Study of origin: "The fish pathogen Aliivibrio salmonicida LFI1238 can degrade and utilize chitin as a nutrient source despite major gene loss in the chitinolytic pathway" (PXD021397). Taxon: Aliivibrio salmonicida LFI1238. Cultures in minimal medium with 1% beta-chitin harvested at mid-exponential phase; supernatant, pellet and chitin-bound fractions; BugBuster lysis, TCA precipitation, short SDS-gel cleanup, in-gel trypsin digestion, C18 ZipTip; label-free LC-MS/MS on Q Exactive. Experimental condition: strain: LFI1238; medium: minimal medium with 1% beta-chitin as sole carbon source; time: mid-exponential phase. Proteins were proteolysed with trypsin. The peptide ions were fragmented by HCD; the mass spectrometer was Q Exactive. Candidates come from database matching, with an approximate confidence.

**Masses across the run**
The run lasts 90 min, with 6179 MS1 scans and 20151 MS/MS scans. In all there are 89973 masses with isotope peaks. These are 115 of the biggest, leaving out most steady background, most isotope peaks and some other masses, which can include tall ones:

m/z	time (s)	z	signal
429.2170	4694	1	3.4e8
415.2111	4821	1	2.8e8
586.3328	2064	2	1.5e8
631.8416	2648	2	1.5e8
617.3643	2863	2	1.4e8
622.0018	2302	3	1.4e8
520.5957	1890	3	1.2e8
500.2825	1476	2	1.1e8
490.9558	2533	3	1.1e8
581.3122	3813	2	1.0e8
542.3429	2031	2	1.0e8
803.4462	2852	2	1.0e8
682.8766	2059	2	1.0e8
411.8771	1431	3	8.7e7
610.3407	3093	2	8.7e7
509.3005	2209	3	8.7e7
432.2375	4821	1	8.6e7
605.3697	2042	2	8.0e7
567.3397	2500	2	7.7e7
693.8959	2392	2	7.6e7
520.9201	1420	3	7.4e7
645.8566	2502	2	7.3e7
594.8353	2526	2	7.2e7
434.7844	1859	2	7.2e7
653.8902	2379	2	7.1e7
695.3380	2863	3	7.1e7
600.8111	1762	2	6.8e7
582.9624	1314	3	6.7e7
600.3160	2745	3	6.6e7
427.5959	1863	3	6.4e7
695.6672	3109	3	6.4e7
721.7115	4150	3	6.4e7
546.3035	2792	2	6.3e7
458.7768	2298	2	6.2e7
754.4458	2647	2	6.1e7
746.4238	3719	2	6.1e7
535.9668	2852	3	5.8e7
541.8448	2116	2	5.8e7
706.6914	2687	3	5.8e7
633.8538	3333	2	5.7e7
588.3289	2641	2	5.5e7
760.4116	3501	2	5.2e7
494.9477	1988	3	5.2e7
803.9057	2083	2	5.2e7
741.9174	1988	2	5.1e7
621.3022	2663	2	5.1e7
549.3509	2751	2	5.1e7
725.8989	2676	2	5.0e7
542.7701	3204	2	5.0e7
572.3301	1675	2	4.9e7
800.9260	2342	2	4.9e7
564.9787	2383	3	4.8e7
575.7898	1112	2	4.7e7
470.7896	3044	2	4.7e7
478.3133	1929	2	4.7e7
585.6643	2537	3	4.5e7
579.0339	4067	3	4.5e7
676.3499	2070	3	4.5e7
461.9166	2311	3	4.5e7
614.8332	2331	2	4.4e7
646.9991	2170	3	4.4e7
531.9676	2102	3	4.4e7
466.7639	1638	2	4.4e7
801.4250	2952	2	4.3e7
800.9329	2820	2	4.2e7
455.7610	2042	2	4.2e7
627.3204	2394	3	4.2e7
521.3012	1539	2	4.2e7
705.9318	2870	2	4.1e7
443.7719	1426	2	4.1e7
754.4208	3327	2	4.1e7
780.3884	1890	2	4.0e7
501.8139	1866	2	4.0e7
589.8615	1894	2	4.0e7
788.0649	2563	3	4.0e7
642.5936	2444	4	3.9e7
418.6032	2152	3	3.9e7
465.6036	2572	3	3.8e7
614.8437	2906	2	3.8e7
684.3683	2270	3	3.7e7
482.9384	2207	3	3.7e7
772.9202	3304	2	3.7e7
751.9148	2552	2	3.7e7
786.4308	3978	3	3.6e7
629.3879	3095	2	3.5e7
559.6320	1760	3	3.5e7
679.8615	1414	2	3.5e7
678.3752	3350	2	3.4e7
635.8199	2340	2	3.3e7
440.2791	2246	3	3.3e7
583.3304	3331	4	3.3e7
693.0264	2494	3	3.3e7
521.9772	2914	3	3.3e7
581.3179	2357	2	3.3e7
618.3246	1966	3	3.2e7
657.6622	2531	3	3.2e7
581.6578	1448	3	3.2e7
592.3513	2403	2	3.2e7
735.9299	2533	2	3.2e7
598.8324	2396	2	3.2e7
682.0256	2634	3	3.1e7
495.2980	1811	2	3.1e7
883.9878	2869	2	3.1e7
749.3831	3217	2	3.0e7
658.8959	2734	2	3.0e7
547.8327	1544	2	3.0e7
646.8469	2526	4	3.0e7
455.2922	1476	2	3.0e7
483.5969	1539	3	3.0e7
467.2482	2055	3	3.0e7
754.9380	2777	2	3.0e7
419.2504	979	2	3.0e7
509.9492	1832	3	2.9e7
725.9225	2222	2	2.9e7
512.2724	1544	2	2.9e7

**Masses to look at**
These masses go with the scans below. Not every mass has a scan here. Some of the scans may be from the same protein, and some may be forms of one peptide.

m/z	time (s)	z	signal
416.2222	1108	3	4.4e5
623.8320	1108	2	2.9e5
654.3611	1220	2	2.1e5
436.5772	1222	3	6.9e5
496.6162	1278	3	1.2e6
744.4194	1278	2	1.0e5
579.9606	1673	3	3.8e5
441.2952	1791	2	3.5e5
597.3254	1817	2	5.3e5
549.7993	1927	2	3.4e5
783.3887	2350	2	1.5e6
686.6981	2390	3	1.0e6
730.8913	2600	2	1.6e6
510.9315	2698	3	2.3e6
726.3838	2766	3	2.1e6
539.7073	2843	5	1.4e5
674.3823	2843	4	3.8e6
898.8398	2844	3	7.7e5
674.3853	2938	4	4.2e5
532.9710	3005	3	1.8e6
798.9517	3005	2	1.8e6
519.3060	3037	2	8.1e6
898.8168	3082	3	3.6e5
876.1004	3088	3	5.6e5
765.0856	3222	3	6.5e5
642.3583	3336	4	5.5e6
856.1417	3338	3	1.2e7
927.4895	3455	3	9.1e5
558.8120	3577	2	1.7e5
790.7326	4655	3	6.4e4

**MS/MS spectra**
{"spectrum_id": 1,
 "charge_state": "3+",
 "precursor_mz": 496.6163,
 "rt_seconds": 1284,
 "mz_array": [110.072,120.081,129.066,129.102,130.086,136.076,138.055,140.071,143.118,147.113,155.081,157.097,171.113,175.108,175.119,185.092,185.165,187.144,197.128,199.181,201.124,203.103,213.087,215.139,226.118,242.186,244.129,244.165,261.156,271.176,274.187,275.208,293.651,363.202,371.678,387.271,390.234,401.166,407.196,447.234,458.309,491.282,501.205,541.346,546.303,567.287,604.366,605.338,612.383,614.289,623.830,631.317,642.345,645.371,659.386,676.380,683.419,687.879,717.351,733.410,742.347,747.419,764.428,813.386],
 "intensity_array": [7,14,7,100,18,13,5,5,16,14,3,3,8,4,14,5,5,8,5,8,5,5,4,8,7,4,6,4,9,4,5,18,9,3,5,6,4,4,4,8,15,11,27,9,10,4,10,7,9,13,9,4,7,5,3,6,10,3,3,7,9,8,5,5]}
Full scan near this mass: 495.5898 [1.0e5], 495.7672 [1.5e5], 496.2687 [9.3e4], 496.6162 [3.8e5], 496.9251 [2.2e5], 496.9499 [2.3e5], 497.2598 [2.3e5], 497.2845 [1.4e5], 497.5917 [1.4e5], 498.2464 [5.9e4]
Interpreted peaks: y1 +K at 147.113; y2 +K at 275.208; y3 +D at 390.234; y4 +T at 491.282; y5 +L at 604.366; y6 +E at 733.410; y10++ at 567.287; y11++ +L at 623.830; y12++ +K at 687.879; b2 +IK at 242.186; b6 at 642.345; y1-H2O at 129.102; y1-NH3 at 130.086
Proposed peptide: IKLGDDLELTDKK
Assignment confidence: 99%
From: Aspartate--tRNA ligase (aspS, B6EGJ1)
Likely also present: NRDDLQAAM[Oxidation]AIVR (3+, m/z 496.92): y1 at 175.119; y2 at 274.187; y3 at 387.271; y4 at 458.309; b4 at 501.205; b5 at 614.289; y6 at 676.380; b6 at 742.347; y7 at 747.419; b7 at 813.386

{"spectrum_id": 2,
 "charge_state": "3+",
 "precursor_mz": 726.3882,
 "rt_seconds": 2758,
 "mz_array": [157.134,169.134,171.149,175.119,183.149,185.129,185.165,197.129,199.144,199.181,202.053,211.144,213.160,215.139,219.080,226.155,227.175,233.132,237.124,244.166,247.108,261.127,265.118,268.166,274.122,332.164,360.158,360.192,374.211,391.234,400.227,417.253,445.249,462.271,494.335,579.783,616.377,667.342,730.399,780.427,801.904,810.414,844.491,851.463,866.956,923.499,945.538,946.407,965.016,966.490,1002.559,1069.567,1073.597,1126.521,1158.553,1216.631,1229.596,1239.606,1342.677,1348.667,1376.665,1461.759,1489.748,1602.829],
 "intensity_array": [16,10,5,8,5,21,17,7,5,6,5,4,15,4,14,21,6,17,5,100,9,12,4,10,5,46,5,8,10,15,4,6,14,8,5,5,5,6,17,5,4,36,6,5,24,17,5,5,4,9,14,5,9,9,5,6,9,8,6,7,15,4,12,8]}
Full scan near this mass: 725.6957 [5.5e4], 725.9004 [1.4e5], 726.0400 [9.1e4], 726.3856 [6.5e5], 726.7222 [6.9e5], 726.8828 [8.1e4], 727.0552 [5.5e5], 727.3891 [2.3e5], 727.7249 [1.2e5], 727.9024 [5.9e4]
Interpreted peaks: y2 +PK at 244.166; y3 +F at 391.234; y4 +A at 462.271; y13++ at 730.399; y14++ +C[Carbamidomethyl] at 810.414; y15++ +L at 866.956; y16++ +L at 923.499; b2 +LA at 185.129; b3 +M[Oxidation] at 332.164; b4 +L at 445.249; b14++ at 801.904; y2-H2O at 226.155; y3-NH3 at 374.211; b3-CH4SO at 268.166; b5-CH4SO at 494.335; a2 at 157.134; a4 at 417.253; internal-VI-CO at 185.165; internal-LL-CO at 199.181; internal-VI at 213.160; internal-AM[Oxidation] at 219.080; internal-LL at 227.175; internal-M[Oxidation]L-CO at 233.132; internal-M[Oxidation]L at 261.127; internal-LC[Carbamidomethyl] at 274.122
Proposed peptide: LAM[Oxidation]LLC[Carbamidomethyl]GTENIRDVIAFPK
Assignment confidence: 99%
From: Aspartate--tRNA ligase (aspS, B6EGJ1)
Likely also present: YTLAGTEVSALLGR (2+, m/z 725.90): y1 at 175.119; b2 at 265.118; y6 at 616.377; y8 at 844.491; y9 at 945.538; y10 at 1002.559; y11 at 1073.597

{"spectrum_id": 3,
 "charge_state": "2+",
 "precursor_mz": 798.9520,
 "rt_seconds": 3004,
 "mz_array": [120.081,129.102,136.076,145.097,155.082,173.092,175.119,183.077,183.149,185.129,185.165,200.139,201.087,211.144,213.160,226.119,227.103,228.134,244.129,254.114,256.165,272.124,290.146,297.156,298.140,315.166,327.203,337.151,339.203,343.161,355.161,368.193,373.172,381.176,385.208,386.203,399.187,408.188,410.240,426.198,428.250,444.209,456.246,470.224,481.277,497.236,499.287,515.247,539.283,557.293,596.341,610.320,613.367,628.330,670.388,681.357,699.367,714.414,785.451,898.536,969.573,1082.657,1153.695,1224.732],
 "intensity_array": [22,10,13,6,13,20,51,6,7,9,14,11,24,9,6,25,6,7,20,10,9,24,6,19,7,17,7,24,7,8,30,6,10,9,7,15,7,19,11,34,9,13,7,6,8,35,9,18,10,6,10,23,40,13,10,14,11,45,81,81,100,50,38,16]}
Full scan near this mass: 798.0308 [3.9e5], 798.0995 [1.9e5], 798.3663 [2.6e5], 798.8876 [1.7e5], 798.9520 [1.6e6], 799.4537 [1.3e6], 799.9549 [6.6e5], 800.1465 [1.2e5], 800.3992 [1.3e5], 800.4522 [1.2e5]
Interpreted peaks: y1 +R at 175.119; y2 +D at 290.146; y5 +PLL at 613.367; y6 +T at 714.414; y7 +A at 785.451; y8 +I at 898.536; y9 +A at 969.573; y10 +L at 1082.657; y11 +A at 1153.695; y12 +A at 1224.732; b2 +EA at 201.087; b3 +A at 272.124; b4 +T at 373.172; b5 +A at 444.209; b6 +A at 515.247; b7 +L at 628.330; b8 +A at 699.367; y3-NH3 at 386.203; y4-NH3 at 499.287; y5-NH3 at 596.341; b2-H2O at 183.077; b3-H2O at 254.114; b4-H2O at 355.161; b5-H2O at 426.198; b6-H2O at 497.236; b7-H2O at 610.320; b8-H2O at 681.357; a2 at 173.092; a3 at 244.129; internal-PL-CO at 183.149; internal-AL at 185.129; internal-PL at 211.144; internal-AAL at 256.165; internal-AATA at 315.166; internal-AALA at 327.203
Proposed peptide: EAATAALAIATPLLDR
Assignment confidence: 99%
From: Small ribosomal subunit protein bS20 (rpsT, B6EMY3)

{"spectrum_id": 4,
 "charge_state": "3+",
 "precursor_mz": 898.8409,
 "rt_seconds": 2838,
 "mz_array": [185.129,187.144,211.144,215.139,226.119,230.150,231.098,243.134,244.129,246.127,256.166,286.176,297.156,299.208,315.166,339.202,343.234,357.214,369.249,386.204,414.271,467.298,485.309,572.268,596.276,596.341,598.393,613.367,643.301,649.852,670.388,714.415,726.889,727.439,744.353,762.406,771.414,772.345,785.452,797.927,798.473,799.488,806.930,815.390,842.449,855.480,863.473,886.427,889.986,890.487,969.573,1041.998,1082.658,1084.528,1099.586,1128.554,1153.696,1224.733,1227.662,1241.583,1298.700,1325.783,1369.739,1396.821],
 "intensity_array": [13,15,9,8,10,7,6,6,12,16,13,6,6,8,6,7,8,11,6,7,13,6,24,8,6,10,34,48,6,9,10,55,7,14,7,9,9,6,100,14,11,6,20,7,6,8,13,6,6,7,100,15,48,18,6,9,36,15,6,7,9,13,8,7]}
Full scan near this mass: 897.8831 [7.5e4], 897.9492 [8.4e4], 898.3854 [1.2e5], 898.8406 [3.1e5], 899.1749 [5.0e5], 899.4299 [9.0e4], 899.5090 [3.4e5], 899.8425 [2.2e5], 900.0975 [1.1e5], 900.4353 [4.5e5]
Against scan 3, this peptide measures about 1097.61 Da heavier. The peaks in common include scan 3's y5, y6, y7, y9, y10, y11 and y12. Moved by the same mass: scan 3's b2 to 1298.700 (b13 here), b3 to 1369.739 (b14 here).
Interpreted peaks: y5 at 613.367; y6 +T at 714.415; y7 +A at 785.452; y9 +AI at 969.573; y10 +L at 1082.658; y11 +A at 1153.696; y12 +A at 1224.733; y13 +T at 1325.783; y14 +A at 1396.821; b2 +KT at 230.150; b3 +I at 343.234; b4 +A at 414.271; b5 +A at 485.309; b6 +I at 598.393; b7 +E at 727.439; b8 +A at 798.473; b12 at 1227.662; b13 +A at 1298.700; b13++ at 649.852; b14 +A at 1369.739; b16++ +TA at 771.414; b17++ +A at 806.930; b18++ +L at 863.473; y3-NH3 at 386.204; y5-NH3 at 596.341; b5-H2O at 467.298; b15-H2O++ at 726.889; b16-H2O++ at 762.406; b17-H2O++ at 797.927; b19-H2O++ at 889.986; b19-NH3++ at 890.487; internal-IA at 185.129; internal-TI-CO at 187.144; internal-PL at 211.144; internal-TI at 215.139; internal-IE at 243.134; internal-DK at 244.129; internal-IAA at 256.166; internal-TIA at 286.176; internal-AATA at 315.166; internal-TIAA at 357.214; internal-IAAI at 369.249
Proposed peptide: KTIAAIEAGDKEAATAALAIATPLLDR
Assignment confidence: 99%
From: Small ribosomal subunit protein bS20 (rpsT, B6EMY3)

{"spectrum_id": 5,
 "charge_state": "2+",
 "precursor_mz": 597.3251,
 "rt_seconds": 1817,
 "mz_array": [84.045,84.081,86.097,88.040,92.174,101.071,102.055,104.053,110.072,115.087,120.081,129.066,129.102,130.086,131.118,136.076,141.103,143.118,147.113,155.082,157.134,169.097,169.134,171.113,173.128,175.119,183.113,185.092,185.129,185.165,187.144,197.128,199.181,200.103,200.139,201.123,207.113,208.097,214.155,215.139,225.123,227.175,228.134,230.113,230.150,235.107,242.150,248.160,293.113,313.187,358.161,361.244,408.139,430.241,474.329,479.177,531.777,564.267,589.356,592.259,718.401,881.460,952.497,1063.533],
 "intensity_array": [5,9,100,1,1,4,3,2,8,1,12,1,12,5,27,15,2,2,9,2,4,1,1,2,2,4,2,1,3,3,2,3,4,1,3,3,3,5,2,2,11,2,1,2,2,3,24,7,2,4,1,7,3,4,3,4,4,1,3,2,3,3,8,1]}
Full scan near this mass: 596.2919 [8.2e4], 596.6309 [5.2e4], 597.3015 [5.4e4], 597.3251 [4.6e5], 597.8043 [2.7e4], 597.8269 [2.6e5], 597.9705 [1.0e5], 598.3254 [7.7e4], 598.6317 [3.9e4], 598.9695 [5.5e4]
Interpreted peaks: y1 +K at 147.113; y2 +T at 248.160; y3 +L at 361.244; y4 +I at 474.329; y5 +D at 589.356; y6 +E at 718.401; y7 +Y at 881.460; y8 +A at 952.497; b2 +LQ at 242.150; b3 +A at 313.187; y1-H2O at 129.102; y1-NH3 at 130.086; y2-H2O at 230.150; y9-NH3 at 1063.533; y9-H2O++ at 531.777; b2-NH3 at 225.123; a2 at 214.155; internal-LT-CO at 187.144; internal-LT-H2O at 197.128; internal-IL-CO at 199.181; internal-QA at 200.103; internal-AY-CO at 207.113; internal-LT at 215.139; internal-IL at 227.175; internal-AY at 235.107; internal-YE at 293.113; internal-EDI at 358.161; internal-YED at 408.139; internal-AYED at 479.177; imm E-H2O at 84.045; imm K-NH3 at 84.081; imm L/I at 86.097; imm D at 88.040; imm Q at 101.071; imm E at 102.055; imm Y at 136.076
Proposed peptide: LQAYEDILTK
Assignment confidence: 99%
From: 3-deoxy-D-manno-octulosonate 8-phosphate phosphatase KdsC (kdsC, B6EMA6)

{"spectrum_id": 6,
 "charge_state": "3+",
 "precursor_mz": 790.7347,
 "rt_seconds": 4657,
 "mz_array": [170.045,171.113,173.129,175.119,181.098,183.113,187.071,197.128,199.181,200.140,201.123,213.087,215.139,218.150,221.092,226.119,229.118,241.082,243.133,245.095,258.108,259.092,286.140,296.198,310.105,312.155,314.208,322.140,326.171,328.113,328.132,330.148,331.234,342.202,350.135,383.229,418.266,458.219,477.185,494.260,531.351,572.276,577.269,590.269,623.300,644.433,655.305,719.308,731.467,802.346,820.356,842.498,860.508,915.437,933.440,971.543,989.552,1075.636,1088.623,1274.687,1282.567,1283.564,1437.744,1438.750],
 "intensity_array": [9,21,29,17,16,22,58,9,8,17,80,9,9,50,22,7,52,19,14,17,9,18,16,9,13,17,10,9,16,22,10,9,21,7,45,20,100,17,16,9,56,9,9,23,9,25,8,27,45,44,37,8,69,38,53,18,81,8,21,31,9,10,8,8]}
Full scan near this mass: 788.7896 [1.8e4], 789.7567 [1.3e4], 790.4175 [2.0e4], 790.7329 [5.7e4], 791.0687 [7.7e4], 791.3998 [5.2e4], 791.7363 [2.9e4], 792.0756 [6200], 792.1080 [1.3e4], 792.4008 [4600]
Interpreted peaks: y2 +AK at 218.150; y3 +I at 331.234; y4 +S at 418.266; y5 +L at 531.351; y6 +I at 644.433; y7 +S at 731.467; y8 +E at 860.508; y9 +E at 989.552; y10 +V at 1088.623; y12 +GE at 1274.687; y13 +Y at 1437.744; b2 +M[Oxidation]P at 245.095; b4 +TM at 477.185; b5 +I at 590.269; b6 +E at 719.308; b7 +T at 820.356; b8 +L at 933.440; b11 +YGE at 1282.567; y2-H2O at 200.140; y2-NH3 at 201.123; y3-NH3 at 314.208; y8-H2O at 842.498; y9-H2O at 971.543; b2-CH4SO at 181.098; b3-H2O at 328.132; b7-H2O at 802.346; b8-H2O at 915.437; internal-GE at 187.071; internal-TL-H2O at 197.128; internal-TL at 215.139; internal-YG at 221.092; internal-EV at 229.118; internal-EE-H2O at 241.082; internal-IE at 243.133; internal-EE at 259.092; internal-GEV at 286.140; internal-PTM at 330.148; internal-YGE at 350.135; internal-PTMIE at 572.276; b11 M+1 at 1283.564; y13 M+1 at 1438.750
Proposed peptide: M[Oxidation]PTMIETLYGEVEESILSIAK
Assignment confidence: 95%
Lower-ranked matches: MPTM[Oxidation]IETLYGEVEESILSIAK, probability 5%
These differ only in where the modification sits.
From: 3-deoxy-D-manno-octulosonate 8-phosphate phosphatase KdsC (kdsC, B6EMA6)

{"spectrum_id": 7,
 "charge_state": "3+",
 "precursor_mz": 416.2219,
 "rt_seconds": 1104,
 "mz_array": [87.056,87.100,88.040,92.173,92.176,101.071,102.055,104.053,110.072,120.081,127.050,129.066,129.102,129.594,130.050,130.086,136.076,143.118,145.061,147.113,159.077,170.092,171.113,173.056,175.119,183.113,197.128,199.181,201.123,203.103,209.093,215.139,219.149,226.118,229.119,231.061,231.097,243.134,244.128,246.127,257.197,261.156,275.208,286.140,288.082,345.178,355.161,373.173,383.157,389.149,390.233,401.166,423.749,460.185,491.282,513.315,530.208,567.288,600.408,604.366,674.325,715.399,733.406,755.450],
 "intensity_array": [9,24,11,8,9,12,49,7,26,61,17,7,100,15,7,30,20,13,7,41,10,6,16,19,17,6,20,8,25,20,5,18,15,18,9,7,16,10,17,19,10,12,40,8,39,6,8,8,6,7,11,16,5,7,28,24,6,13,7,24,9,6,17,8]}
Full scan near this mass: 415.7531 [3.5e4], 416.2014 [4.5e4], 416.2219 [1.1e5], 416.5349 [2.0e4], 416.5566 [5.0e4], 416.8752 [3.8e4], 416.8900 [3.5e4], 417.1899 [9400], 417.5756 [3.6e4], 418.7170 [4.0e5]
Against scan 1, the neutral mass is about 241.18 Da lighter. Shared peaks include scan 1's y1, y2, y3, y4, y5, y6 and y10++. Shifted by that mass: scan 1's b6 to 401.166 (b4 here).
Interpreted peaks: y1 +K at 147.113; y2 +K at 275.208; y3 +D at 390.233; y4 +T at 491.282; y5 +L at 604.366; y6 +E at 733.406; y7++ +L at 423.749; y10++ +GDD at 567.288; b2 +LG at 171.113; b3 +D at 286.140; b4 +D at 401.166; y1-H2O at 129.102; y1-NH3 at 130.086; y2-H2O at 257.197; y2-NH3++ at 129.594; y6-H2O at 715.399; b4-H2O at 383.157; a2 at 143.118; a4 at 373.173; internal-GDD at 288.082; internal-TDK at 345.178; imm D at 88.040; imm E at 102.055
Proposed peptide: LGDDLELTDKK
Assignment confidence: 99%
From: Aspartate--tRNA ligase (aspS, B6EGJ1)

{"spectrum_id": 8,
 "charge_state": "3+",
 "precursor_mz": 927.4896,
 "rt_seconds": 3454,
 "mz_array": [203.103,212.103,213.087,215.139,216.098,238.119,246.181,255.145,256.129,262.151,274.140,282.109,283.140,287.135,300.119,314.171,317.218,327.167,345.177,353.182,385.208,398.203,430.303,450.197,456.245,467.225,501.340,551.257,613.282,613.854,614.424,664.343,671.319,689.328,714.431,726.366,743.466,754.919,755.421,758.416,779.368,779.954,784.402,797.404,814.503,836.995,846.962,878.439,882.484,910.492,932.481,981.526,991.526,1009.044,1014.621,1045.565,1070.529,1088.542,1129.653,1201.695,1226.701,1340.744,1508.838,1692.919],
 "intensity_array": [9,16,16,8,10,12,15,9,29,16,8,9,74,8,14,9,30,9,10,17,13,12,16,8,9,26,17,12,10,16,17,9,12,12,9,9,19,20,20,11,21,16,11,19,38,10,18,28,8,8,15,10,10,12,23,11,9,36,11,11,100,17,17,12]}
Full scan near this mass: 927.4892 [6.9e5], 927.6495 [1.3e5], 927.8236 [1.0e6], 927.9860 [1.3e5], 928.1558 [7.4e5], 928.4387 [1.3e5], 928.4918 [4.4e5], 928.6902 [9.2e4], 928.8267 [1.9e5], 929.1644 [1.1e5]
Interpreted peaks: y2 +VK at 246.181; y3 +A at 317.218; y4 +I at 430.303; y5 +A at 501.340; y6 +L at 614.424; y7 +E at 743.466; y8 +A at 814.503; y10 +SL at 1014.621; y11 +D at 1129.653; y12 +P at 1226.701; y12++ at 613.854; y13 +N at 1340.744; y15 +PA at 1508.838; y15++ at 754.919; y17 +PS at 1692.919; y17++ at 846.962; y18++ +A at 882.484; b2 +TT at 203.103; b3 +A at 274.140; b4 +A at 345.177; b7 +AC[Carbamidomethyl]L at 689.328; b11 at 1088.542; b3-H2O at 256.129; b4-H2O at 327.167; b5-H2O at 398.203; b7-H2O at 671.319; b8-H2O at 784.402; b11-H2O at 1070.529; internal-NP at 212.103; internal-PD at 213.087; internal-LT at 215.139; internal-TN at 216.098; internal-PDS-H2O at 282.109; internal-NAP at 283.140; internal-TNA at 287.135; internal-PDS at 300.119; internal-LAE at 314.171; internal-APSP at 353.182; internal-AELA at 385.208; internal-PSPAN at 467.225; internal-PDSLAE at 613.282; y15++ M+1 at 755.421
Proposed peptide: TTAAAC[Carbamidomethyl]LLTNAPSPANPDSLAELAIAVK
Assignment confidence: 99%
From: Aspartate--tRNA ligase (aspS, B6EGJ1)

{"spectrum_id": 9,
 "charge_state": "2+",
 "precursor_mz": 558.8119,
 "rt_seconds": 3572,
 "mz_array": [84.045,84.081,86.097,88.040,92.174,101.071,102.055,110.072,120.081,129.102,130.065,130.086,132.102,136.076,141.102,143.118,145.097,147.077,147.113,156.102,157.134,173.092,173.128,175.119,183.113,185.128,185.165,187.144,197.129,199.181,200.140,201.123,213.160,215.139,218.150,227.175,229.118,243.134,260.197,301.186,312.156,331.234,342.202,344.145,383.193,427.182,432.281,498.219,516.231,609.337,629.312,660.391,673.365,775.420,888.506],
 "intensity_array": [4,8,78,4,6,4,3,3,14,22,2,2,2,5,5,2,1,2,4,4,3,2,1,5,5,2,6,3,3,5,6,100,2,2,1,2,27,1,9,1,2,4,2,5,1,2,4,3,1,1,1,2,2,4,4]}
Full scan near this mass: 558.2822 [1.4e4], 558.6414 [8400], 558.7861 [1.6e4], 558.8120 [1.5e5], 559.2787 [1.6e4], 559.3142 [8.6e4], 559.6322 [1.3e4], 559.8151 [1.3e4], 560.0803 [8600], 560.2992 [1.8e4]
Interpreted peaks: y1 +K at 147.113; y2 +A at 218.150; y8 at 888.506; b2 +EV at 229.118; y1-H2O at 129.102; y1-NH3 at 130.086; y2-H2O at 200.140; a1 at 102.055; a2 at 201.123; internal-LI-CO at 199.181; internal-LE-CO at 215.139; internal-LI at 227.175; internal-LE at 243.134; internal-DLI at 342.202; imm E-H2O at 84.045; imm K-NH3 at 84.081; imm L/I at 86.097; imm D at 88.040
Proposed peptide: EVSDLILEAK
Assignment confidence: 80%
From: 3-deoxy-D-manno-octulosonate 8-phosphate phosphatase KdsC (kdsC, B6EMA6), if the peptide is right

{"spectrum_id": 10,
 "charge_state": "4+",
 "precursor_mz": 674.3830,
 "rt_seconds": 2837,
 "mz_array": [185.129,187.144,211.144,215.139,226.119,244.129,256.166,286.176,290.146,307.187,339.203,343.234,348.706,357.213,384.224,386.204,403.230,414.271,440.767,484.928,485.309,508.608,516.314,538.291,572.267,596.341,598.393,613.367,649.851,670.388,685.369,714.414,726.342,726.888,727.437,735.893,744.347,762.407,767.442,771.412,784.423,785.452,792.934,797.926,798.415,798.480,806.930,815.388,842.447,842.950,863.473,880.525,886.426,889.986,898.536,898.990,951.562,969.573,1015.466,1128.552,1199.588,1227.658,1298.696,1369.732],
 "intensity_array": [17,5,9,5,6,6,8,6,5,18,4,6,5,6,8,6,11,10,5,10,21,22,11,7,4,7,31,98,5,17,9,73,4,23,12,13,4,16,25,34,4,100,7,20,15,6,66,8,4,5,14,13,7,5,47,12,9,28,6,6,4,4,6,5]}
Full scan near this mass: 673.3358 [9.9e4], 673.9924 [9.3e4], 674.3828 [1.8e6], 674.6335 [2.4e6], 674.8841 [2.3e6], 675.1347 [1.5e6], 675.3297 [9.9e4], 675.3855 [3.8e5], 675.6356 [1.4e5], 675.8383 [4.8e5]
The same neutral mass as scan 4, in a different charge state and at about the same time. Shared peaks include that scan's b14, b16++, b17++, b18++, y5, y6, y7 and y9.
Interpreted peaks: y2 +DR at 290.146; y3 +L at 403.230; y4 +L at 516.314; y5 +P at 613.367; y5++ at 307.187; y6 +T at 714.414; y7 +A at 785.452; y8 +I at 898.536; y9 +A at 969.573; b3 +KTI at 343.234; b4 +A at 414.271; b5 +A at 485.309; b6 +I at 598.393; b7 +E at 727.437; b12 at 1227.658; b13 +A at 1298.696; b13++ at 649.851; b14 +A at 1369.732; b14++ at 685.369; b15++ +T at 735.893; b16++ +A at 771.412; b17++ +A at 806.930; b17+++ at 538.291; b18++ +L at 863.473; b19++ +A at 898.990; y3-NH3 at 386.204; y5-NH3 at 596.341; y6-H2O++ at 348.706; y7-H2O at 767.442; y7-H2O++ at 384.224; y8-H2O at 880.525; y8-H2O++ at 440.767; y9-H2O at 951.562; b15-H2O++ at 726.888; b16-H2O++ at 762.407; b17-H2O++ at 797.926; b17-NH3++ at 798.415; b19-H2O++ at 889.986; internal-IA at 185.129; internal-TI-CO at 187.144; internal-PL at 211.144; internal-TI at 215.139; internal-DK at 244.129; internal-IAA at 256.166; internal-TIA at 286.176; internal-TIAA at 357.213
Proposed peptide: KTIAAIEAGDKEAATAALAIATPLLDR
Assignment confidence: 99%
From: Small ribosomal subunit protein bS20 (rpsT, B6EMY3)

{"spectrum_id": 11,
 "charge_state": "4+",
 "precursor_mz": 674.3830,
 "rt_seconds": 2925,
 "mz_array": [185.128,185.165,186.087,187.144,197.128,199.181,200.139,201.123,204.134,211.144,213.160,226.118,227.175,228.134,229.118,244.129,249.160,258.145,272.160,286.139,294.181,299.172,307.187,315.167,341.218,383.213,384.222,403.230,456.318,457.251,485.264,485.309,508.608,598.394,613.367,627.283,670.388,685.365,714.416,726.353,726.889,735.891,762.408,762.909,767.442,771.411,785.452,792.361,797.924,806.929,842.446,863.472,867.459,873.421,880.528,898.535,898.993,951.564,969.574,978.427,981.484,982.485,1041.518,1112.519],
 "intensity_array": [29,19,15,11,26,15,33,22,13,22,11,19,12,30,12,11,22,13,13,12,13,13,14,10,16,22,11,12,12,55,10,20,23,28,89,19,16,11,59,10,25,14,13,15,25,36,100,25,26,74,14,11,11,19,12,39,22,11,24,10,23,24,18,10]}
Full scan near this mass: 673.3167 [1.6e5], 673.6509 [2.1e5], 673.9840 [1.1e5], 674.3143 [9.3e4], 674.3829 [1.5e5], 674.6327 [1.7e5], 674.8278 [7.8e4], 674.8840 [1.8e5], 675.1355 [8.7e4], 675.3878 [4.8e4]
Same precursor as scan 10. Recurring here: scan 10's b19++, y3, y5, y5++, y6, y7, y8 and y9.
Interpreted peaks: y3 +LDR at 403.230; y5 +PL at 613.367; y5++ at 307.187; y6 +T at 714.416; y7 +A at 785.452; y8 +I at 898.535; y9 +A at 969.574; b5 at 485.309; b6 +I at 598.394; b14++ at 685.365; b14+++ at 457.251; b15++ +T at 735.891; b16++ +A at 771.411; b17++ +A at 806.929; b18++ +L at 863.472; b19++ +A at 898.993; y7-H2O at 767.442; y7-H2O++ at 384.222; y8-H2O at 880.528; y9-H2O at 951.564; b15-H2O++ at 726.889; b16-H2O++ at 762.408; b17-H2O++ at 797.924; internal-IA at 185.128; internal-LL-CO at 199.181; internal-LD-CO at 201.123; internal-PL at 211.144; internal-LL at 227.175; internal-LD at 229.118; internal-DK at 244.129; internal-KE at 258.145; internal-AATA at 315.167; b16-H2O++ M+1 at 762.909
Proposed peptide: KTIAAIEAGDKEAATAALAIATPLLDR
Assignment confidence: 90%
From: Small ribosomal subunit protein bS20 (rpsT, B6EMY3)

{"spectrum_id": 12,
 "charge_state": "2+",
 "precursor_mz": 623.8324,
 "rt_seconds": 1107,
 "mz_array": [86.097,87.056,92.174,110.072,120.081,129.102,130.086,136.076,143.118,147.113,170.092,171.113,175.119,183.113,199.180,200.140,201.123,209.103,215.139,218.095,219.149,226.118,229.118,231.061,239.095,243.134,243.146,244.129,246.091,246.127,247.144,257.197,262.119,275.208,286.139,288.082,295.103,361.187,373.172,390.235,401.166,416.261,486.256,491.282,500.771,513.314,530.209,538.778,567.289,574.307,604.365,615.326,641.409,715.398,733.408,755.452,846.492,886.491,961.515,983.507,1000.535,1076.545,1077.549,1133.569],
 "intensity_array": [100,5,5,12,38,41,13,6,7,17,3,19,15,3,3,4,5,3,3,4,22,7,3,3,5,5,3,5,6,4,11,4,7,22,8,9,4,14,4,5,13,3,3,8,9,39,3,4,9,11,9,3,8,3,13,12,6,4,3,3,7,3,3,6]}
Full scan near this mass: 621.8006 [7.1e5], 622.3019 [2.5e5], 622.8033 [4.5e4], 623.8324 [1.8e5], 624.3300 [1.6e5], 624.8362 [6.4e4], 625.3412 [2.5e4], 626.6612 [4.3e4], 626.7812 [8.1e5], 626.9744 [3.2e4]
The same neutral mass as scan 7, at another charge and at about the same time. Recurring here: scan 7's b4, y1, y2, y3, y4, y5, y6 and y10++.
Interpreted peaks: y1 +K at 147.113; y2 +K at 275.208; y3 +D at 390.235; y4 +T at 491.282; y5 +L at 604.365; y6 +E at 733.408; y7 +L at 846.492; y8 +D at 961.515; y9 +D at 1076.545; y9++ at 538.778; y10 +G at 1133.569; y10++ at 567.289; b2 +LG at 171.113; b3 +D at 286.139; b4 +D at 401.166; y1-H2O at 129.102; y1-NH3 at 130.086; y2-H2O at 257.197; y6-H2O at 715.398; a2 at 143.118; a4 at 373.172; internal-DL-CO at 201.123; internal-LT at 215.139; internal-DL at 229.118; internal-DD at 231.061; internal-LE at 243.134; internal-DK at 244.129; internal-GDD at 288.082; imm L/I at 86.097; y9 M+1 at 1077.549
Proposed peptide: LGDDLELTDKK
Assignment confidence: 99%
From: Aspartate--tRNA ligase (aspS, B6EGJ1)

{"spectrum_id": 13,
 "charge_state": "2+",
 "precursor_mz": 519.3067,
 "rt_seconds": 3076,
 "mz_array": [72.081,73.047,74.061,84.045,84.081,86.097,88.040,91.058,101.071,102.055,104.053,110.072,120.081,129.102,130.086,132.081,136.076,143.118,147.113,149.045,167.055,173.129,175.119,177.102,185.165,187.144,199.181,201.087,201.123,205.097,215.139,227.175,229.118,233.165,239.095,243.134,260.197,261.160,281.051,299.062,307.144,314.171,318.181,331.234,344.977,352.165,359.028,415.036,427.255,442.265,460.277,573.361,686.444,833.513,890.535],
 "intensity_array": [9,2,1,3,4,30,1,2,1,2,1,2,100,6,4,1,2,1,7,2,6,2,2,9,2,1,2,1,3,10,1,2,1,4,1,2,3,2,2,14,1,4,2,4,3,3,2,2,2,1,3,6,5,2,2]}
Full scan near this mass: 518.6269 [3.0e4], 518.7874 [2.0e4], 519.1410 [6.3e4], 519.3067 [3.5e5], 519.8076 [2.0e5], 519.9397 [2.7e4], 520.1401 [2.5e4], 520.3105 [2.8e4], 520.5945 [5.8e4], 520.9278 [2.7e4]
Interpreted peaks: y1 +K at 147.113; y2 +L at 260.197; y3 +A at 331.234; y4 +E at 460.277; y5 +L at 573.361; y6 +L at 686.444; y7 +F at 833.513; y8 +G at 890.535; b2 +FG at 205.097; b3 +F at 352.165; y1-H2O at 129.102; y1-NH3 at 130.086; y4-H2O at 442.265; a2 at 177.102; internal-LL-CO at 199.181; internal-EA at 201.087; internal-LE-CO at 215.139; internal-LL at 227.175; internal-FL-CO at 233.165; internal-LE at 243.134; internal-FL at 261.160; internal-LEA at 314.171; internal-GFL at 318.181; internal-LLEA at 427.255; imm E-H2O at 84.045; imm K-NH3 at 84.081; imm L/I at 86.097; imm E at 102.055; imm F at 120.081
Proposed peptide: FGFLLEALK
Assignment confidence: 99%
From: Aspartate--tRNA ligase (aspS, B6EGJ1)

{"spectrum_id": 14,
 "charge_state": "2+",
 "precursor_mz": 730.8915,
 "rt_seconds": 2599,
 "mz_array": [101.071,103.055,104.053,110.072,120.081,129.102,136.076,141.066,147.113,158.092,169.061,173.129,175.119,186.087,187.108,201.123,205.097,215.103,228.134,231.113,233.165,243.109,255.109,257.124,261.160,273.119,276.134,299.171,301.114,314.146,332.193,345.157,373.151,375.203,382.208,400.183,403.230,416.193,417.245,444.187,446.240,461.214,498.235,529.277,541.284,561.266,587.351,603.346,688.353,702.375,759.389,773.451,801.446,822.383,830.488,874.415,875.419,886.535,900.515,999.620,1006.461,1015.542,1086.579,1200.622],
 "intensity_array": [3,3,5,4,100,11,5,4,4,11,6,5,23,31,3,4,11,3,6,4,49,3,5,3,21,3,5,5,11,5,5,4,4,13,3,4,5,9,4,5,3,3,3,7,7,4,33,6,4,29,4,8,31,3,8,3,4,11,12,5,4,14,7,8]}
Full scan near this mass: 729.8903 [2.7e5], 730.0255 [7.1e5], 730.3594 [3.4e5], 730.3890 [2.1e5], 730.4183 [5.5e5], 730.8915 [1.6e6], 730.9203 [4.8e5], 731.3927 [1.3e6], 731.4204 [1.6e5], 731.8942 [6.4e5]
Interpreted peaks: y1 +R at 175.119; y3 +LE at 417.245; y5 +GI at 587.351; y6 +N[Deamidated] at 702.375; y7 +V at 801.446; y8 +V at 900.515; y9 +D at 1015.542; y10 +A at 1086.579; y11 +N at 1200.622; b2 +FL at 261.160; b3 +N at 375.203; b4 +A at 446.240; b5 +D at 561.266; y1-NH3 at 158.092; a2 at 233.165; internal-NA at 186.087; internal-DV-CO at 187.108; internal-DV at 215.103; internal-LN at 228.134; internal-LNA at 299.171; internal-NAD at 301.114; internal-NADV at 400.183; imm F at 120.081
Proposed peptide: FLNADVVN[Deamidated]GILER
Assignment confidence: 99%
From: Aspartate--tRNA ligase (aspS, B6EGJ1)

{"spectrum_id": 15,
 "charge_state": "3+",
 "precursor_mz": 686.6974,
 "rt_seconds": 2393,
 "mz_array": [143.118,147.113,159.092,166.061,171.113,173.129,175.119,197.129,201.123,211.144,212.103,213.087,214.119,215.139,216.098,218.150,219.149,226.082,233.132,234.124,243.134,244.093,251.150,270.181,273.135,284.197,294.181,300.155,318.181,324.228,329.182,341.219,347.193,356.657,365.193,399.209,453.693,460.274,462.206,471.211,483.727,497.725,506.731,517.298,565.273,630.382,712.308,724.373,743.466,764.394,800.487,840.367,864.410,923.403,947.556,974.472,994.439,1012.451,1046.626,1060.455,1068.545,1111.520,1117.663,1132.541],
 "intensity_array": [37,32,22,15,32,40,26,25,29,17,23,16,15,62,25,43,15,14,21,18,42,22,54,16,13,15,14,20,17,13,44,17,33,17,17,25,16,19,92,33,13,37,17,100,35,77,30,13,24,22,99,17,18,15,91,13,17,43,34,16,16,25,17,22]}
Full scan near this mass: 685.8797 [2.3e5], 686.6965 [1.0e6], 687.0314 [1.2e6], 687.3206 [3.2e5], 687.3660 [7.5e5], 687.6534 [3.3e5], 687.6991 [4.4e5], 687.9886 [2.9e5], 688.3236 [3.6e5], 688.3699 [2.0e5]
Interpreted peaks: y1 +K at 147.113; y2 +A at 218.150; y3 +E at 347.193; y4 +I at 460.274; y5 +G at 517.298; y6 +L at 630.382; y7 +I at 743.466; y8 +G at 800.487; y9 +F at 947.556; y10 +V at 1046.626; y11 +A at 1117.663; b2 +IH at 251.150; b3 +N at 365.193; b5 +AE at 565.273; b6 +M[Oxidation] at 712.308; b6++ at 356.657; b7 +Q at 840.367; b8++ +T at 471.211; b9 +A at 1012.451; b9++ at 506.731; b10 +V at 1111.520; y2-NH3 at 201.123; y3-H2O at 329.182; b8-H2O at 923.403; b8-H2O++ at 462.206; b9-H2O at 994.439; b9-H2O++ at 497.725; internal-AV-CO at 143.118; internal-AV at 171.113; internal-IE-CO at 215.139; internal-IE at 243.134; internal-GIL at 284.197; internal-GIE at 300.155; internal-AVF at 318.181; internal-GILG at 341.219
Proposed peptide: IHNAEM[Oxidation]QTAVFGILGIEAK
Assignment confidence: 99%
From: Aspartate--tRNA ligase (aspS, B6EGJ1)

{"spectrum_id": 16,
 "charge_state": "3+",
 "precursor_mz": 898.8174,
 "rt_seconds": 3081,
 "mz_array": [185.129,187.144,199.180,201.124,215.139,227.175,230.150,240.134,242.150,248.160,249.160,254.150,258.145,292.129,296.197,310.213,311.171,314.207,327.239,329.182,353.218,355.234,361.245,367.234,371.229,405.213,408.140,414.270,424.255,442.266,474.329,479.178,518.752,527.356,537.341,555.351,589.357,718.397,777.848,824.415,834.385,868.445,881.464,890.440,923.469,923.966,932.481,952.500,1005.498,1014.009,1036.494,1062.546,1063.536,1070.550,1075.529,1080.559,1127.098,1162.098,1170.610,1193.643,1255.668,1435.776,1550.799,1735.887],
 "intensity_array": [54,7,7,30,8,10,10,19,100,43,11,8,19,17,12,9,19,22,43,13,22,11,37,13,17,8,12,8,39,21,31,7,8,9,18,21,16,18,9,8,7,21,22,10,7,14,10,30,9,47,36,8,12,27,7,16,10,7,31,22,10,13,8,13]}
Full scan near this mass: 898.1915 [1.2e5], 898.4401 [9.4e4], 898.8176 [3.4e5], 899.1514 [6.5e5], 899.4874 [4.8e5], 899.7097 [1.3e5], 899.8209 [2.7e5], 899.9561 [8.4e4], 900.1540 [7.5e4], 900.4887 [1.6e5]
Against scan 5, the neutral mass is about 1500.79 Da heavier. Recurring here: that scan's y2, y3, y4, y5, y6, y7 and y8.
Interpreted peaks: y2 +TK at 248.160; y3 +L at 361.245; y4 +I at 474.329; y5 +D at 589.357; y6 +E at 718.397; y7 +Y at 881.464; y8 +A at 952.500; y9 +Q at 1080.559; y10 +L at 1193.643; y12 +NK at 1435.776; y13 +D at 1550.799; y15 +GQ at 1735.887; y15++ at 868.445; y16++ +Q at 932.481; y17++ +Y at 1014.009; y18++ +I at 1070.550; y19++ +L at 1127.098; y20++ +S at 1170.610; y22++ +GI at 1255.668; b2 +AL at 185.129; b3 +G at 242.150; b4 +I at 355.234; b5 +S at 442.266; b6 +L at 555.351; y2-H2O at 230.150; y9-H2O at 1062.546; y9-NH3 at 1063.536; y16-H2O++ at 923.469; y16-NH3++ at 923.966; y17-NH3++ at 1005.498; y20-NH3++ at 1162.098; b5-H2O at 424.255; b6-H2O at 537.341; a4 at 327.239; a5 at 414.270; a6 at 527.356; internal-LT-CO at 187.144; internal-LI-CO at 199.180; internal-IS at 201.124; internal-LT at 215.139; internal-LI at 227.175; internal-GIS-H2O at 240.134; internal-GIS at 258.145; internal-YQ at 292.129; internal-ISL-H2O at 296.197; internal-ISL at 314.207; internal-LGIS at 371.229; internal-IYQ at 405.213; internal-YED at 408.140; internal-AYED at 479.178
Proposed peptide: ALGISLIYQGQDNKLQAYEDILTK
Assignment confidence: 99%
From: 3-deoxy-D-manno-octulosonate 8-phosphate phosphatase KdsC (kdsC, B6EMA6)

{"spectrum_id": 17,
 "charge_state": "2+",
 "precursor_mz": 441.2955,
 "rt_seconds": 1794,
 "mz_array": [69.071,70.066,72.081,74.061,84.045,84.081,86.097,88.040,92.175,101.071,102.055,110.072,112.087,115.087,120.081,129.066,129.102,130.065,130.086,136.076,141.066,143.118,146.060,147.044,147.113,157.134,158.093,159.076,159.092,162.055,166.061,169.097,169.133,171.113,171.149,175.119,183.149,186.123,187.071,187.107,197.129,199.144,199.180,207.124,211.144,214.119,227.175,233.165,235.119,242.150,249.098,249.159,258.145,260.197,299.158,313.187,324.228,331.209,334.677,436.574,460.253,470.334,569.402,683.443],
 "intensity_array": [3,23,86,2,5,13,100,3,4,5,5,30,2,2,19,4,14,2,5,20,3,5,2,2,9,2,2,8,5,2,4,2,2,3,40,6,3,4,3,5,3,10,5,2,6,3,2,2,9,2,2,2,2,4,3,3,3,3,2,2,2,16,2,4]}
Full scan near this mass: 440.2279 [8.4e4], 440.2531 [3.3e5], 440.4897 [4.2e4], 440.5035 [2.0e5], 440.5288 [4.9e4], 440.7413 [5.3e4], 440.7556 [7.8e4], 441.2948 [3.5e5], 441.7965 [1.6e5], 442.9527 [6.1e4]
Interpreted peaks: y1 +K at 147.113; y2 +L at 260.197; y4 +PL at 470.334; y5 +V at 569.402; y6 +N at 683.443; b2 +VV at 199.144; b3 +N at 313.187; y1-H2O at 129.102; y1-NH3 at 130.086; a2 at 171.149; internal-VP-CO at 169.133; internal-PL-CO at 183.149; internal-VN-CO at 186.123; internal-VP at 197.129; internal-LL-CO at 199.180; internal-PL at 211.144; internal-VN at 214.119; internal-LL at 227.175; internal-PLL at 324.228; imm P at 70.066; imm V at 72.081; imm K-NH3 at 84.081; imm L/I at 86.097
Proposed peptide: VVNVPLLK
Assignment confidence: 99%
From: Pseudouridine synthase (rluC, B6EIZ3)

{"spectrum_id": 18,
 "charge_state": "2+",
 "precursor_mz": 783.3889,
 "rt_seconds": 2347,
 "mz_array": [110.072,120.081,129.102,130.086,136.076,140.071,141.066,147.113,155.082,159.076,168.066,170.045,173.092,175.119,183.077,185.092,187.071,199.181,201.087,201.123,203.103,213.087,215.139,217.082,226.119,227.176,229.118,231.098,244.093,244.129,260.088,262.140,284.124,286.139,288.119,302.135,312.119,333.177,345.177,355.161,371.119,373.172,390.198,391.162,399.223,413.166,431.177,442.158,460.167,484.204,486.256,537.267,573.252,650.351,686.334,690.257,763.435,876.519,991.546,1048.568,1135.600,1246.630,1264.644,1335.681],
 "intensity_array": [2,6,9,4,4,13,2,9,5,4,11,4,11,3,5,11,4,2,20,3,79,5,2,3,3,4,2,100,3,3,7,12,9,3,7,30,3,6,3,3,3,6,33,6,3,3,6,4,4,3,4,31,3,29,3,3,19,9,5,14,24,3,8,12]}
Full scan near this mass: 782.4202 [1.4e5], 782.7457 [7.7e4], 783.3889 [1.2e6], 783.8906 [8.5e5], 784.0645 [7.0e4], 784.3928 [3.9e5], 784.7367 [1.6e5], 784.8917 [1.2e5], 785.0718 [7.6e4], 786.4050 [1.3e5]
Interpreted peaks: y1 +K at 147.113; y2 +D at 262.140; y3 +A at 333.177; y4 +G at 390.198; y5 +F at 537.267; y6 +L at 650.351; y7 +I at 763.435; y8 +I at 876.519; y9 +D at 991.546; y10 +G at 1048.568; y11 +S at 1135.600; y12 +E at 1264.644; y13 +A at 1335.681; b2 +TE at 231.098; b3 +A at 302.135; b4 +E at 431.177; b7 +SGD at 690.257; y1-H2O at 129.102; y1-NH3 at 130.086; y2-H2O at 244.129; y4-NH3 at 373.172; y12-H2O at 1246.630; b2-H2O at 213.087; b3-H2O at 284.124; b4-H2O at 413.166; a2 at 203.103; internal-AD-CO at 159.076; internal-EA-CO at 173.092; internal-EA-H2O at 183.077; internal-AD at 187.071; internal-II-CO at 199.181; internal-EA at 201.087; internal-DI-CO at 201.123; internal-ES at 217.082; internal-II at 227.176; internal-DI at 229.118; internal-GAD at 244.093; internal-SGD at 260.088; internal-GDI at 286.139; internal-AES at 288.119; internal-FGAD at 391.162; internal-GDII at 399.223; imm F at 120.081
Proposed peptide: TEAESGDIILFGADK
Assignment confidence: 99%
From: Aspartate--tRNA ligase (aspS, B6EGJ1)

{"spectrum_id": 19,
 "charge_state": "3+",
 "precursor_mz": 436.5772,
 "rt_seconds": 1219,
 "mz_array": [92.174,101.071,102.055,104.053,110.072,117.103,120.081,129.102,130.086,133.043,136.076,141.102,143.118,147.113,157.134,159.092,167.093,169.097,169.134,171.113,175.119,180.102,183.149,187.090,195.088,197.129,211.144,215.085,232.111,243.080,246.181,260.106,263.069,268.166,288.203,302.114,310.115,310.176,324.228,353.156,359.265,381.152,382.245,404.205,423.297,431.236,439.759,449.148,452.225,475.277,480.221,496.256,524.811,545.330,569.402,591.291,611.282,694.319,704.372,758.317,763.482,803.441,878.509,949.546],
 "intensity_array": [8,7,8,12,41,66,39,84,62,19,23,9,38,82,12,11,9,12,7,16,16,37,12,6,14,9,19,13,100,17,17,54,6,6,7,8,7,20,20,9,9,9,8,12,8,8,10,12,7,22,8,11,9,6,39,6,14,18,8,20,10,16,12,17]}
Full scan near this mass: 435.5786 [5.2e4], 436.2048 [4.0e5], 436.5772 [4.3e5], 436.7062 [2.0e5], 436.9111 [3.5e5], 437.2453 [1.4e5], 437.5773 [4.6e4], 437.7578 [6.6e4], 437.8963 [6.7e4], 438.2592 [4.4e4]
Interpreted peaks: y1 +K at 147.113; y2 +V at 246.181; y3 +L at 359.265; y5 +PL at 569.402; y7 +GH at 763.482; y7++ at 382.245; y8 +D at 878.509; y8++ at 439.759; y9 +A at 949.546; y9++ at 475.277; y10++ +V at 524.811; b2 +VC[Carbamidomethyl] at 260.106; y1-H2O at 129.102; y1-NH3 at 130.086; a2 at 232.111; internal-DGH at 310.115; internal-PLL at 324.228; internal-ADGH at 381.152; internal-PLLV at 423.297; imm H at 110.072; imm C(cam) at 133.043
Proposed peptide: VC[Carbamidomethyl]VADGHPLLVK
Assignment confidence: 99%
From: 3-deoxy-D-manno-octulosonate 8-phosphate phosphatase KdsC (kdsC, B6EMA6)

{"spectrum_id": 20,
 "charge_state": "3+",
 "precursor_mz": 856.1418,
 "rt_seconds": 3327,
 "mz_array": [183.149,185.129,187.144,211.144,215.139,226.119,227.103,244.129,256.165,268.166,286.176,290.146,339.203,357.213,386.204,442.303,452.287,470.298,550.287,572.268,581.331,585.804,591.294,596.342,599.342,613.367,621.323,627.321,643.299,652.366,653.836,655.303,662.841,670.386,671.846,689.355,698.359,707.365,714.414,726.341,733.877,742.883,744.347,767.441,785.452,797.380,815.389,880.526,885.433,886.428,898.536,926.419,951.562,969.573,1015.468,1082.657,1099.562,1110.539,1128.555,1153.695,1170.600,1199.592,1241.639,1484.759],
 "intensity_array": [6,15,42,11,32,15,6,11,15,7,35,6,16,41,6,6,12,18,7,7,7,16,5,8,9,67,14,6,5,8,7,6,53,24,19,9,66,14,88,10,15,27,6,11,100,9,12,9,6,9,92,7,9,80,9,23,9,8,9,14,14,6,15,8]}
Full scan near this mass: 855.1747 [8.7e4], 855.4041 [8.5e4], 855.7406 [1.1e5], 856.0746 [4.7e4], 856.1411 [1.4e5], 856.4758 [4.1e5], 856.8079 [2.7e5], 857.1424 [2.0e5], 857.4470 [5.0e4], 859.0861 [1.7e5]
Against scan 4, this peptide measures about 128.10 Da lighter. Shared peaks include that scan's y5, y6, y7, y9, y10 and y11. Shifted by that mass: scan 4's b3 to 215.139 (b2 here), b4 to 286.176 (b3 here), b5 to 357.213 (b4 here), b6 to 470.298 (b5 here), b7 to 599.342 (b6 here).
Interpreted peaks: y2 +DR at 290.146; y5 +PLL at 613.367; y6 +T at 714.414; y7 +A at 785.452; y8 +I at 898.536; y9 +A at 969.573; y10 +L at 1082.657; y11 +A at 1153.695; b2 +TI at 215.139; b3 +A at 286.176; b4 +A at 357.213; b5 +I at 470.298; b6 +E at 599.342; b11 at 1099.562; b11++ at 550.287; b12 +A at 1170.600; b12++ at 585.804; b13 +A at 1241.639; b13++ at 621.323; b14++ +T at 671.846; b15++ +A at 707.365; b16 +A at 1484.759; b16++ at 742.883; y3-NH3 at 386.204; y5-NH3 at 596.342; y7-H2O at 767.441; y8-H2O at 880.526; y9-H2O at 951.562; b3-H2O at 268.166; b4-H2O at 339.203; b5-H2O at 452.287; b6-H2O at 581.331; b7-H2O at 652.366; b14-H2O++ at 662.841; b15-H2O++ at 698.359; b16-H2O++ at 733.877; a2 at 187.144; a5 at 442.303; internal-PL-CO at 183.149; internal-IA at 185.129; internal-PL at 211.144; internal-DK at 244.129; internal-IAA at 256.165
Proposed peptide: TIAAIEAGDKEAATAALAIATPLLDR
Assignment confidence: 99%
From: Small ribosomal subunit protein bS20 (rpsT, B6EMY3)

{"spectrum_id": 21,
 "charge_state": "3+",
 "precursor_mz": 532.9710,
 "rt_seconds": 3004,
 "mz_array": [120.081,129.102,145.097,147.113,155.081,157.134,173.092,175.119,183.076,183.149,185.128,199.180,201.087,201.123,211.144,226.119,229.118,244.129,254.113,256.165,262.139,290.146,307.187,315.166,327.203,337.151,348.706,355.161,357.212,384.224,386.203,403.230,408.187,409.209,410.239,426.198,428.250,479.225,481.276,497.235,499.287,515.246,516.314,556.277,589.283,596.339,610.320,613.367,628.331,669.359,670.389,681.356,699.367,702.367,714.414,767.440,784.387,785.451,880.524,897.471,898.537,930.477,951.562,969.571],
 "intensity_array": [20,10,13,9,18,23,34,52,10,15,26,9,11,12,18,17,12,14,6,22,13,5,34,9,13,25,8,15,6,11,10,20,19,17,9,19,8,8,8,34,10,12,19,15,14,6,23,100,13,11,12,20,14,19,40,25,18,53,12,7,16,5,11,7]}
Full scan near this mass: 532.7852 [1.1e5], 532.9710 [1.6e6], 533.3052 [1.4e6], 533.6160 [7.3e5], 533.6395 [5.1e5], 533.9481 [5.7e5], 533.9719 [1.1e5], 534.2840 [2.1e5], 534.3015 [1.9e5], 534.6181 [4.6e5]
The same neutral mass as scan 3, at another charge and at about the same time. The peaks in common include that scan's b8, y1, y2, y5, y6, y7, y8 and y9.
Interpreted peaks: y1 +R at 175.119; y2 +D at 290.146; y3 +L at 403.230; y4 +L at 516.314; y5 +P at 613.367; y5++ at 307.187; y6 +T at 714.414; y7 +A at 785.451; y8 +I at 898.537; y9 +A at 969.571; b2 +EA at 201.087; b6 at 515.246; b7 +L at 628.331; b8 +A at 699.367; y3-NH3 at 386.203; y4-NH3 at 499.287; y5-NH3 at 596.339; y6-H2O++ at 348.706; y7-H2O at 767.440; y7-H2O++ at 384.224; y8-H2O at 880.524; y9-H2O at 951.562; b2-H2O at 183.076; b3-H2O at 254.113; b4-H2O at 355.161; b5-H2O at 426.198; b6-H2O at 497.235; b7-H2O at 610.320; b8-H2O at 681.356; a2 at 173.092; a3 at 244.129; internal-AL-CO at 157.134; internal-PL-CO at 183.149; internal-AL at 185.128; internal-LD-CO at 201.123; internal-PL at 211.144; internal-LD at 229.118; internal-AAL at 256.165; internal-AATA at 315.166; internal-AALA at 327.203; internal-TAAL at 357.212
Proposed peptide: EAATAALAIATPLLDR
Assignment confidence: 99%
From: Small ribosomal subunit protein bS20 (rpsT, B6EMY3)
Likely also present: KTTEEILDLFFDK (3+, m/z 533.62): y1 at 147.113; y2 at 262.139; y3 at 409.209; y4 at 556.277; b5 at 589.283; y5 at 669.359; b6 at 702.367; y6 at 784.387; y7 at 897.471; b8 at 930.477

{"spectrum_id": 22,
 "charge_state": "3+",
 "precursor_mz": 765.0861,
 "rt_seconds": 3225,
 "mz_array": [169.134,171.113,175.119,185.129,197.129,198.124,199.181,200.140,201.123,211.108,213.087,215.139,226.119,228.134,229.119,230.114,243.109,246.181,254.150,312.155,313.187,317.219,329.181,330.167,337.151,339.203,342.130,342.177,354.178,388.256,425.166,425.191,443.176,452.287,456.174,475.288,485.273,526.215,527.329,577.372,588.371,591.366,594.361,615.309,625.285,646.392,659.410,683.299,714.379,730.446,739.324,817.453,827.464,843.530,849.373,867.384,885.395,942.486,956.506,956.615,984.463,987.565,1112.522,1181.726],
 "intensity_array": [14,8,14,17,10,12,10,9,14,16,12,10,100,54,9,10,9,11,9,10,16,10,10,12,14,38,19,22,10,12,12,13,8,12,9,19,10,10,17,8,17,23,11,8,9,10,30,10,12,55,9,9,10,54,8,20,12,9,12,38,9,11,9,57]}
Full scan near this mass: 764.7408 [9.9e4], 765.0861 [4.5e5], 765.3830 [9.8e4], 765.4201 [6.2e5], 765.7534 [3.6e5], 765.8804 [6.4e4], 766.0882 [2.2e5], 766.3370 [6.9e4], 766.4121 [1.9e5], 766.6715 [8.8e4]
Interpreted peaks: y2 +VK at 246.181; y3 +A at 317.219; y4 +A at 388.256; y5 +S at 475.288; y6 +I at 588.371; y7 +A at 659.410; y8 +A at 730.446; y9 +I at 843.530; y10 +I at 956.615; y12 +PQ at 1181.726; y12++ at 591.366; b2 +VQ at 228.134; b3 +N at 342.177; b6 +PDE at 683.299; b8 +TT at 885.395; b9 +V at 984.463; b10 +Q at 1112.522; y13-H2O++ at 646.392; b2-NH3 at 211.108; b8-H2O at 867.384; a2 at 200.140; internal-AV at 171.113; internal-IA at 185.129; internal-QP-CO at 198.124; internal-TV at 201.123; internal-PD at 213.087; internal-QP at 226.119; internal-SAA at 230.114; internal-QN at 243.109; internal-TVQ at 329.181; internal-PQI at 339.203; internal-PDE at 342.130; internal-QPQ at 354.178; internal-PDET at 443.176; internal-PQII at 452.287; internal-NPDE at 456.174; internal-PQIIAA at 594.361
Proposed peptide: VQNPDETTVQPQIIAAISAAVK
Assignment confidence: 99%
From: Probable oxaloacetate decarboxylase gamma chain (oadG, B6EGA8)

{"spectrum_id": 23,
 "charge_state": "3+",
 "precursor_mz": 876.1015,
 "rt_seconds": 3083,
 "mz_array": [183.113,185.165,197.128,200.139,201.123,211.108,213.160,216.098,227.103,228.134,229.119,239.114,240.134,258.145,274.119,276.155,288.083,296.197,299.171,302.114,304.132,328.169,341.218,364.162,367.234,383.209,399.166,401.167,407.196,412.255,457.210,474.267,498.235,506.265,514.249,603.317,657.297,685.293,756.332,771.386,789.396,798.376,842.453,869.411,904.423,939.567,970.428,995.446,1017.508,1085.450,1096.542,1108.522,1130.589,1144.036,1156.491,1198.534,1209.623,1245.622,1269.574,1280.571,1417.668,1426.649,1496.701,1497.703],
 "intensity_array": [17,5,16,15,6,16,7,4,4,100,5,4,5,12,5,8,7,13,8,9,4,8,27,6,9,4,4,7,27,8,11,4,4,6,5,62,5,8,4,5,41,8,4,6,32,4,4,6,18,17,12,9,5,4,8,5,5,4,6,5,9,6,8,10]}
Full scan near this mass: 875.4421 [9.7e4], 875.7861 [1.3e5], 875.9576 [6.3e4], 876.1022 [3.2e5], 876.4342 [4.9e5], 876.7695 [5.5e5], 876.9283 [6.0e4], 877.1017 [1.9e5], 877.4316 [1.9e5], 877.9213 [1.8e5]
Interpreted peaks: y2 +EK at 276.155; y3 +M at 407.196; y4 +V at 506.265; y5 +P at 603.317; y6 +W at 789.396; y7 +D at 904.423; y8 +I at 1017.508; y9 +L at 1130.589; y10 +D at 1245.622; y12 +GD at 1417.668; b2 +LN at 228.134; b3 +I at 341.218; b4 +A at 412.255; b10 at 1096.542; b11 +I at 1209.623; b14 +GDD at 1496.701; y2-H2O at 258.145; y6-H2O at 771.386; b2-NH3 at 211.108; a2 at 200.139; internal-PV at 197.128; internal-DL-CO at 201.123; internal-PE at 227.103; internal-DL at 229.119; internal-HT at 239.114; internal-DW-CO at 274.119; internal-GDD at 288.083; internal-NIA at 299.171; internal-DW at 302.114; internal-PVM at 328.169; internal-PEH at 364.162; internal-WPV at 383.209; internal-DWP at 399.166; internal-IGDD at 401.167; internal-PVME at 457.210; internal-DWPV at 498.235; internal-WPVM at 514.249; internal-PEHTGY at 685.293; b14 M+1 at 1497.703
Proposed peptide: LNIAPEHTGYIGDDLIDWPVMEK
Assignment confidence: 99%
From: 3-deoxy-D-manno-octulosonate 8-phosphate phosphatase KdsC (kdsC, B6EMA6)

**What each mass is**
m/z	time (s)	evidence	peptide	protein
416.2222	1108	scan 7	LGDDLELTDKK	aspS
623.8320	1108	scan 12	LGDDLELTDKK	aspS
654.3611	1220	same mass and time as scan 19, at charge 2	VC[Carbamidomethyl]VADGHPLLVK	kdsC
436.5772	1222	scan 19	VC[Carbamidomethyl]VADGHPLLVK	kdsC
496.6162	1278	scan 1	IKLGDDLELTDKK	aspS
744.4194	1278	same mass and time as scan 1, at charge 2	IKLGDDLELTDKK	aspS
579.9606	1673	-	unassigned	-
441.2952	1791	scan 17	VVNVPLLK	rluC
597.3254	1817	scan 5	LQAYEDILTK	kdsC
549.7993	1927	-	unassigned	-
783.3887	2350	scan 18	TEAESGDIILFGADK	aspS
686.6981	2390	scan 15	IHNAEM[Oxidation]QTAVFGILGIEAK	aspS
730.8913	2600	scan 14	FLNADVVN[Deamidated]GILER	aspS
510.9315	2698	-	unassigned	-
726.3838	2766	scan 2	LAM[Oxidation]LLC[Carbamidomethyl]GTENIRDVIAFPK	aspS
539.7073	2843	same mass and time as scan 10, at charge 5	KTIAAIEAGDKEAATAALAIATPLLDR	rpsT
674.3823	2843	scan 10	KTIAAIEAGDKEAATAALAIATPLLDR	rpsT
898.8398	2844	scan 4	KTIAAIEAGDKEAATAALAIATPLLDR	rpsT
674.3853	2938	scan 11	KTIAAIEAGDKEAATAALAIATPLLDR	rpsT
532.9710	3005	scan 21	EAATAALAIATPLLDR	rpsT
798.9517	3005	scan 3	EAATAALAIATPLLDR	rpsT
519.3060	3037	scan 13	FGFLLEALK	aspS
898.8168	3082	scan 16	ALGISLIYQGQDNKLQAYEDILTK	kdsC
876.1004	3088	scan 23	LNIAPEHTGYIGDDLIDWPVMEK	kdsC
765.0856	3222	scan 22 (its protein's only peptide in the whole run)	VQNPDETTVQPQIIAAISAAVK	oadG (rests on one peptide)
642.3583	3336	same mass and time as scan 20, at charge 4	TIAAIEAGDKEAATAALAIATPLLDR	rpsT
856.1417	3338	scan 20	TIAAIEAGDKEAATAALAIATPLLDR	rpsT
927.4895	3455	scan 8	TTAAAC[Carbamidomethyl]LLTNAPSPANPDSLAELAIAVK	aspS
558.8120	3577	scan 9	EVSDLILEAK (uncertain)	kdsC, if the peptide is right
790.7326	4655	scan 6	M[Oxidation]PTMIETLYGEVEESILSIAK (site uncertain)	kdsC

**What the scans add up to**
- Scans 1, 2, 7, 8, 12, 13, 14, 15 and 18: 8 peptides of Aspartate--tRNA ligase (aspS, B6EGJ1). These scans cover residues 371-398, 411-423, 490-508, 514-522 and 538-584 of its 591 residues.
- Scans 3, 4, 10, 11, 20 and 21: 3 peptides of Small ribosomal subunit protein bS20 (rpsT, B6EMY3). These scans cover residues 34-60 of its 86 residues.
- Scans 5, 6, 16, 19 and 23: 5 peptides of 3-deoxy-D-manno-octulosonate 8-phosphate phosphatase KdsC (kdsC, B6EMA6). These scans cover residues 1-21, 86-132 and 137-148 of its 185 residues. Scan 9 may belong here too.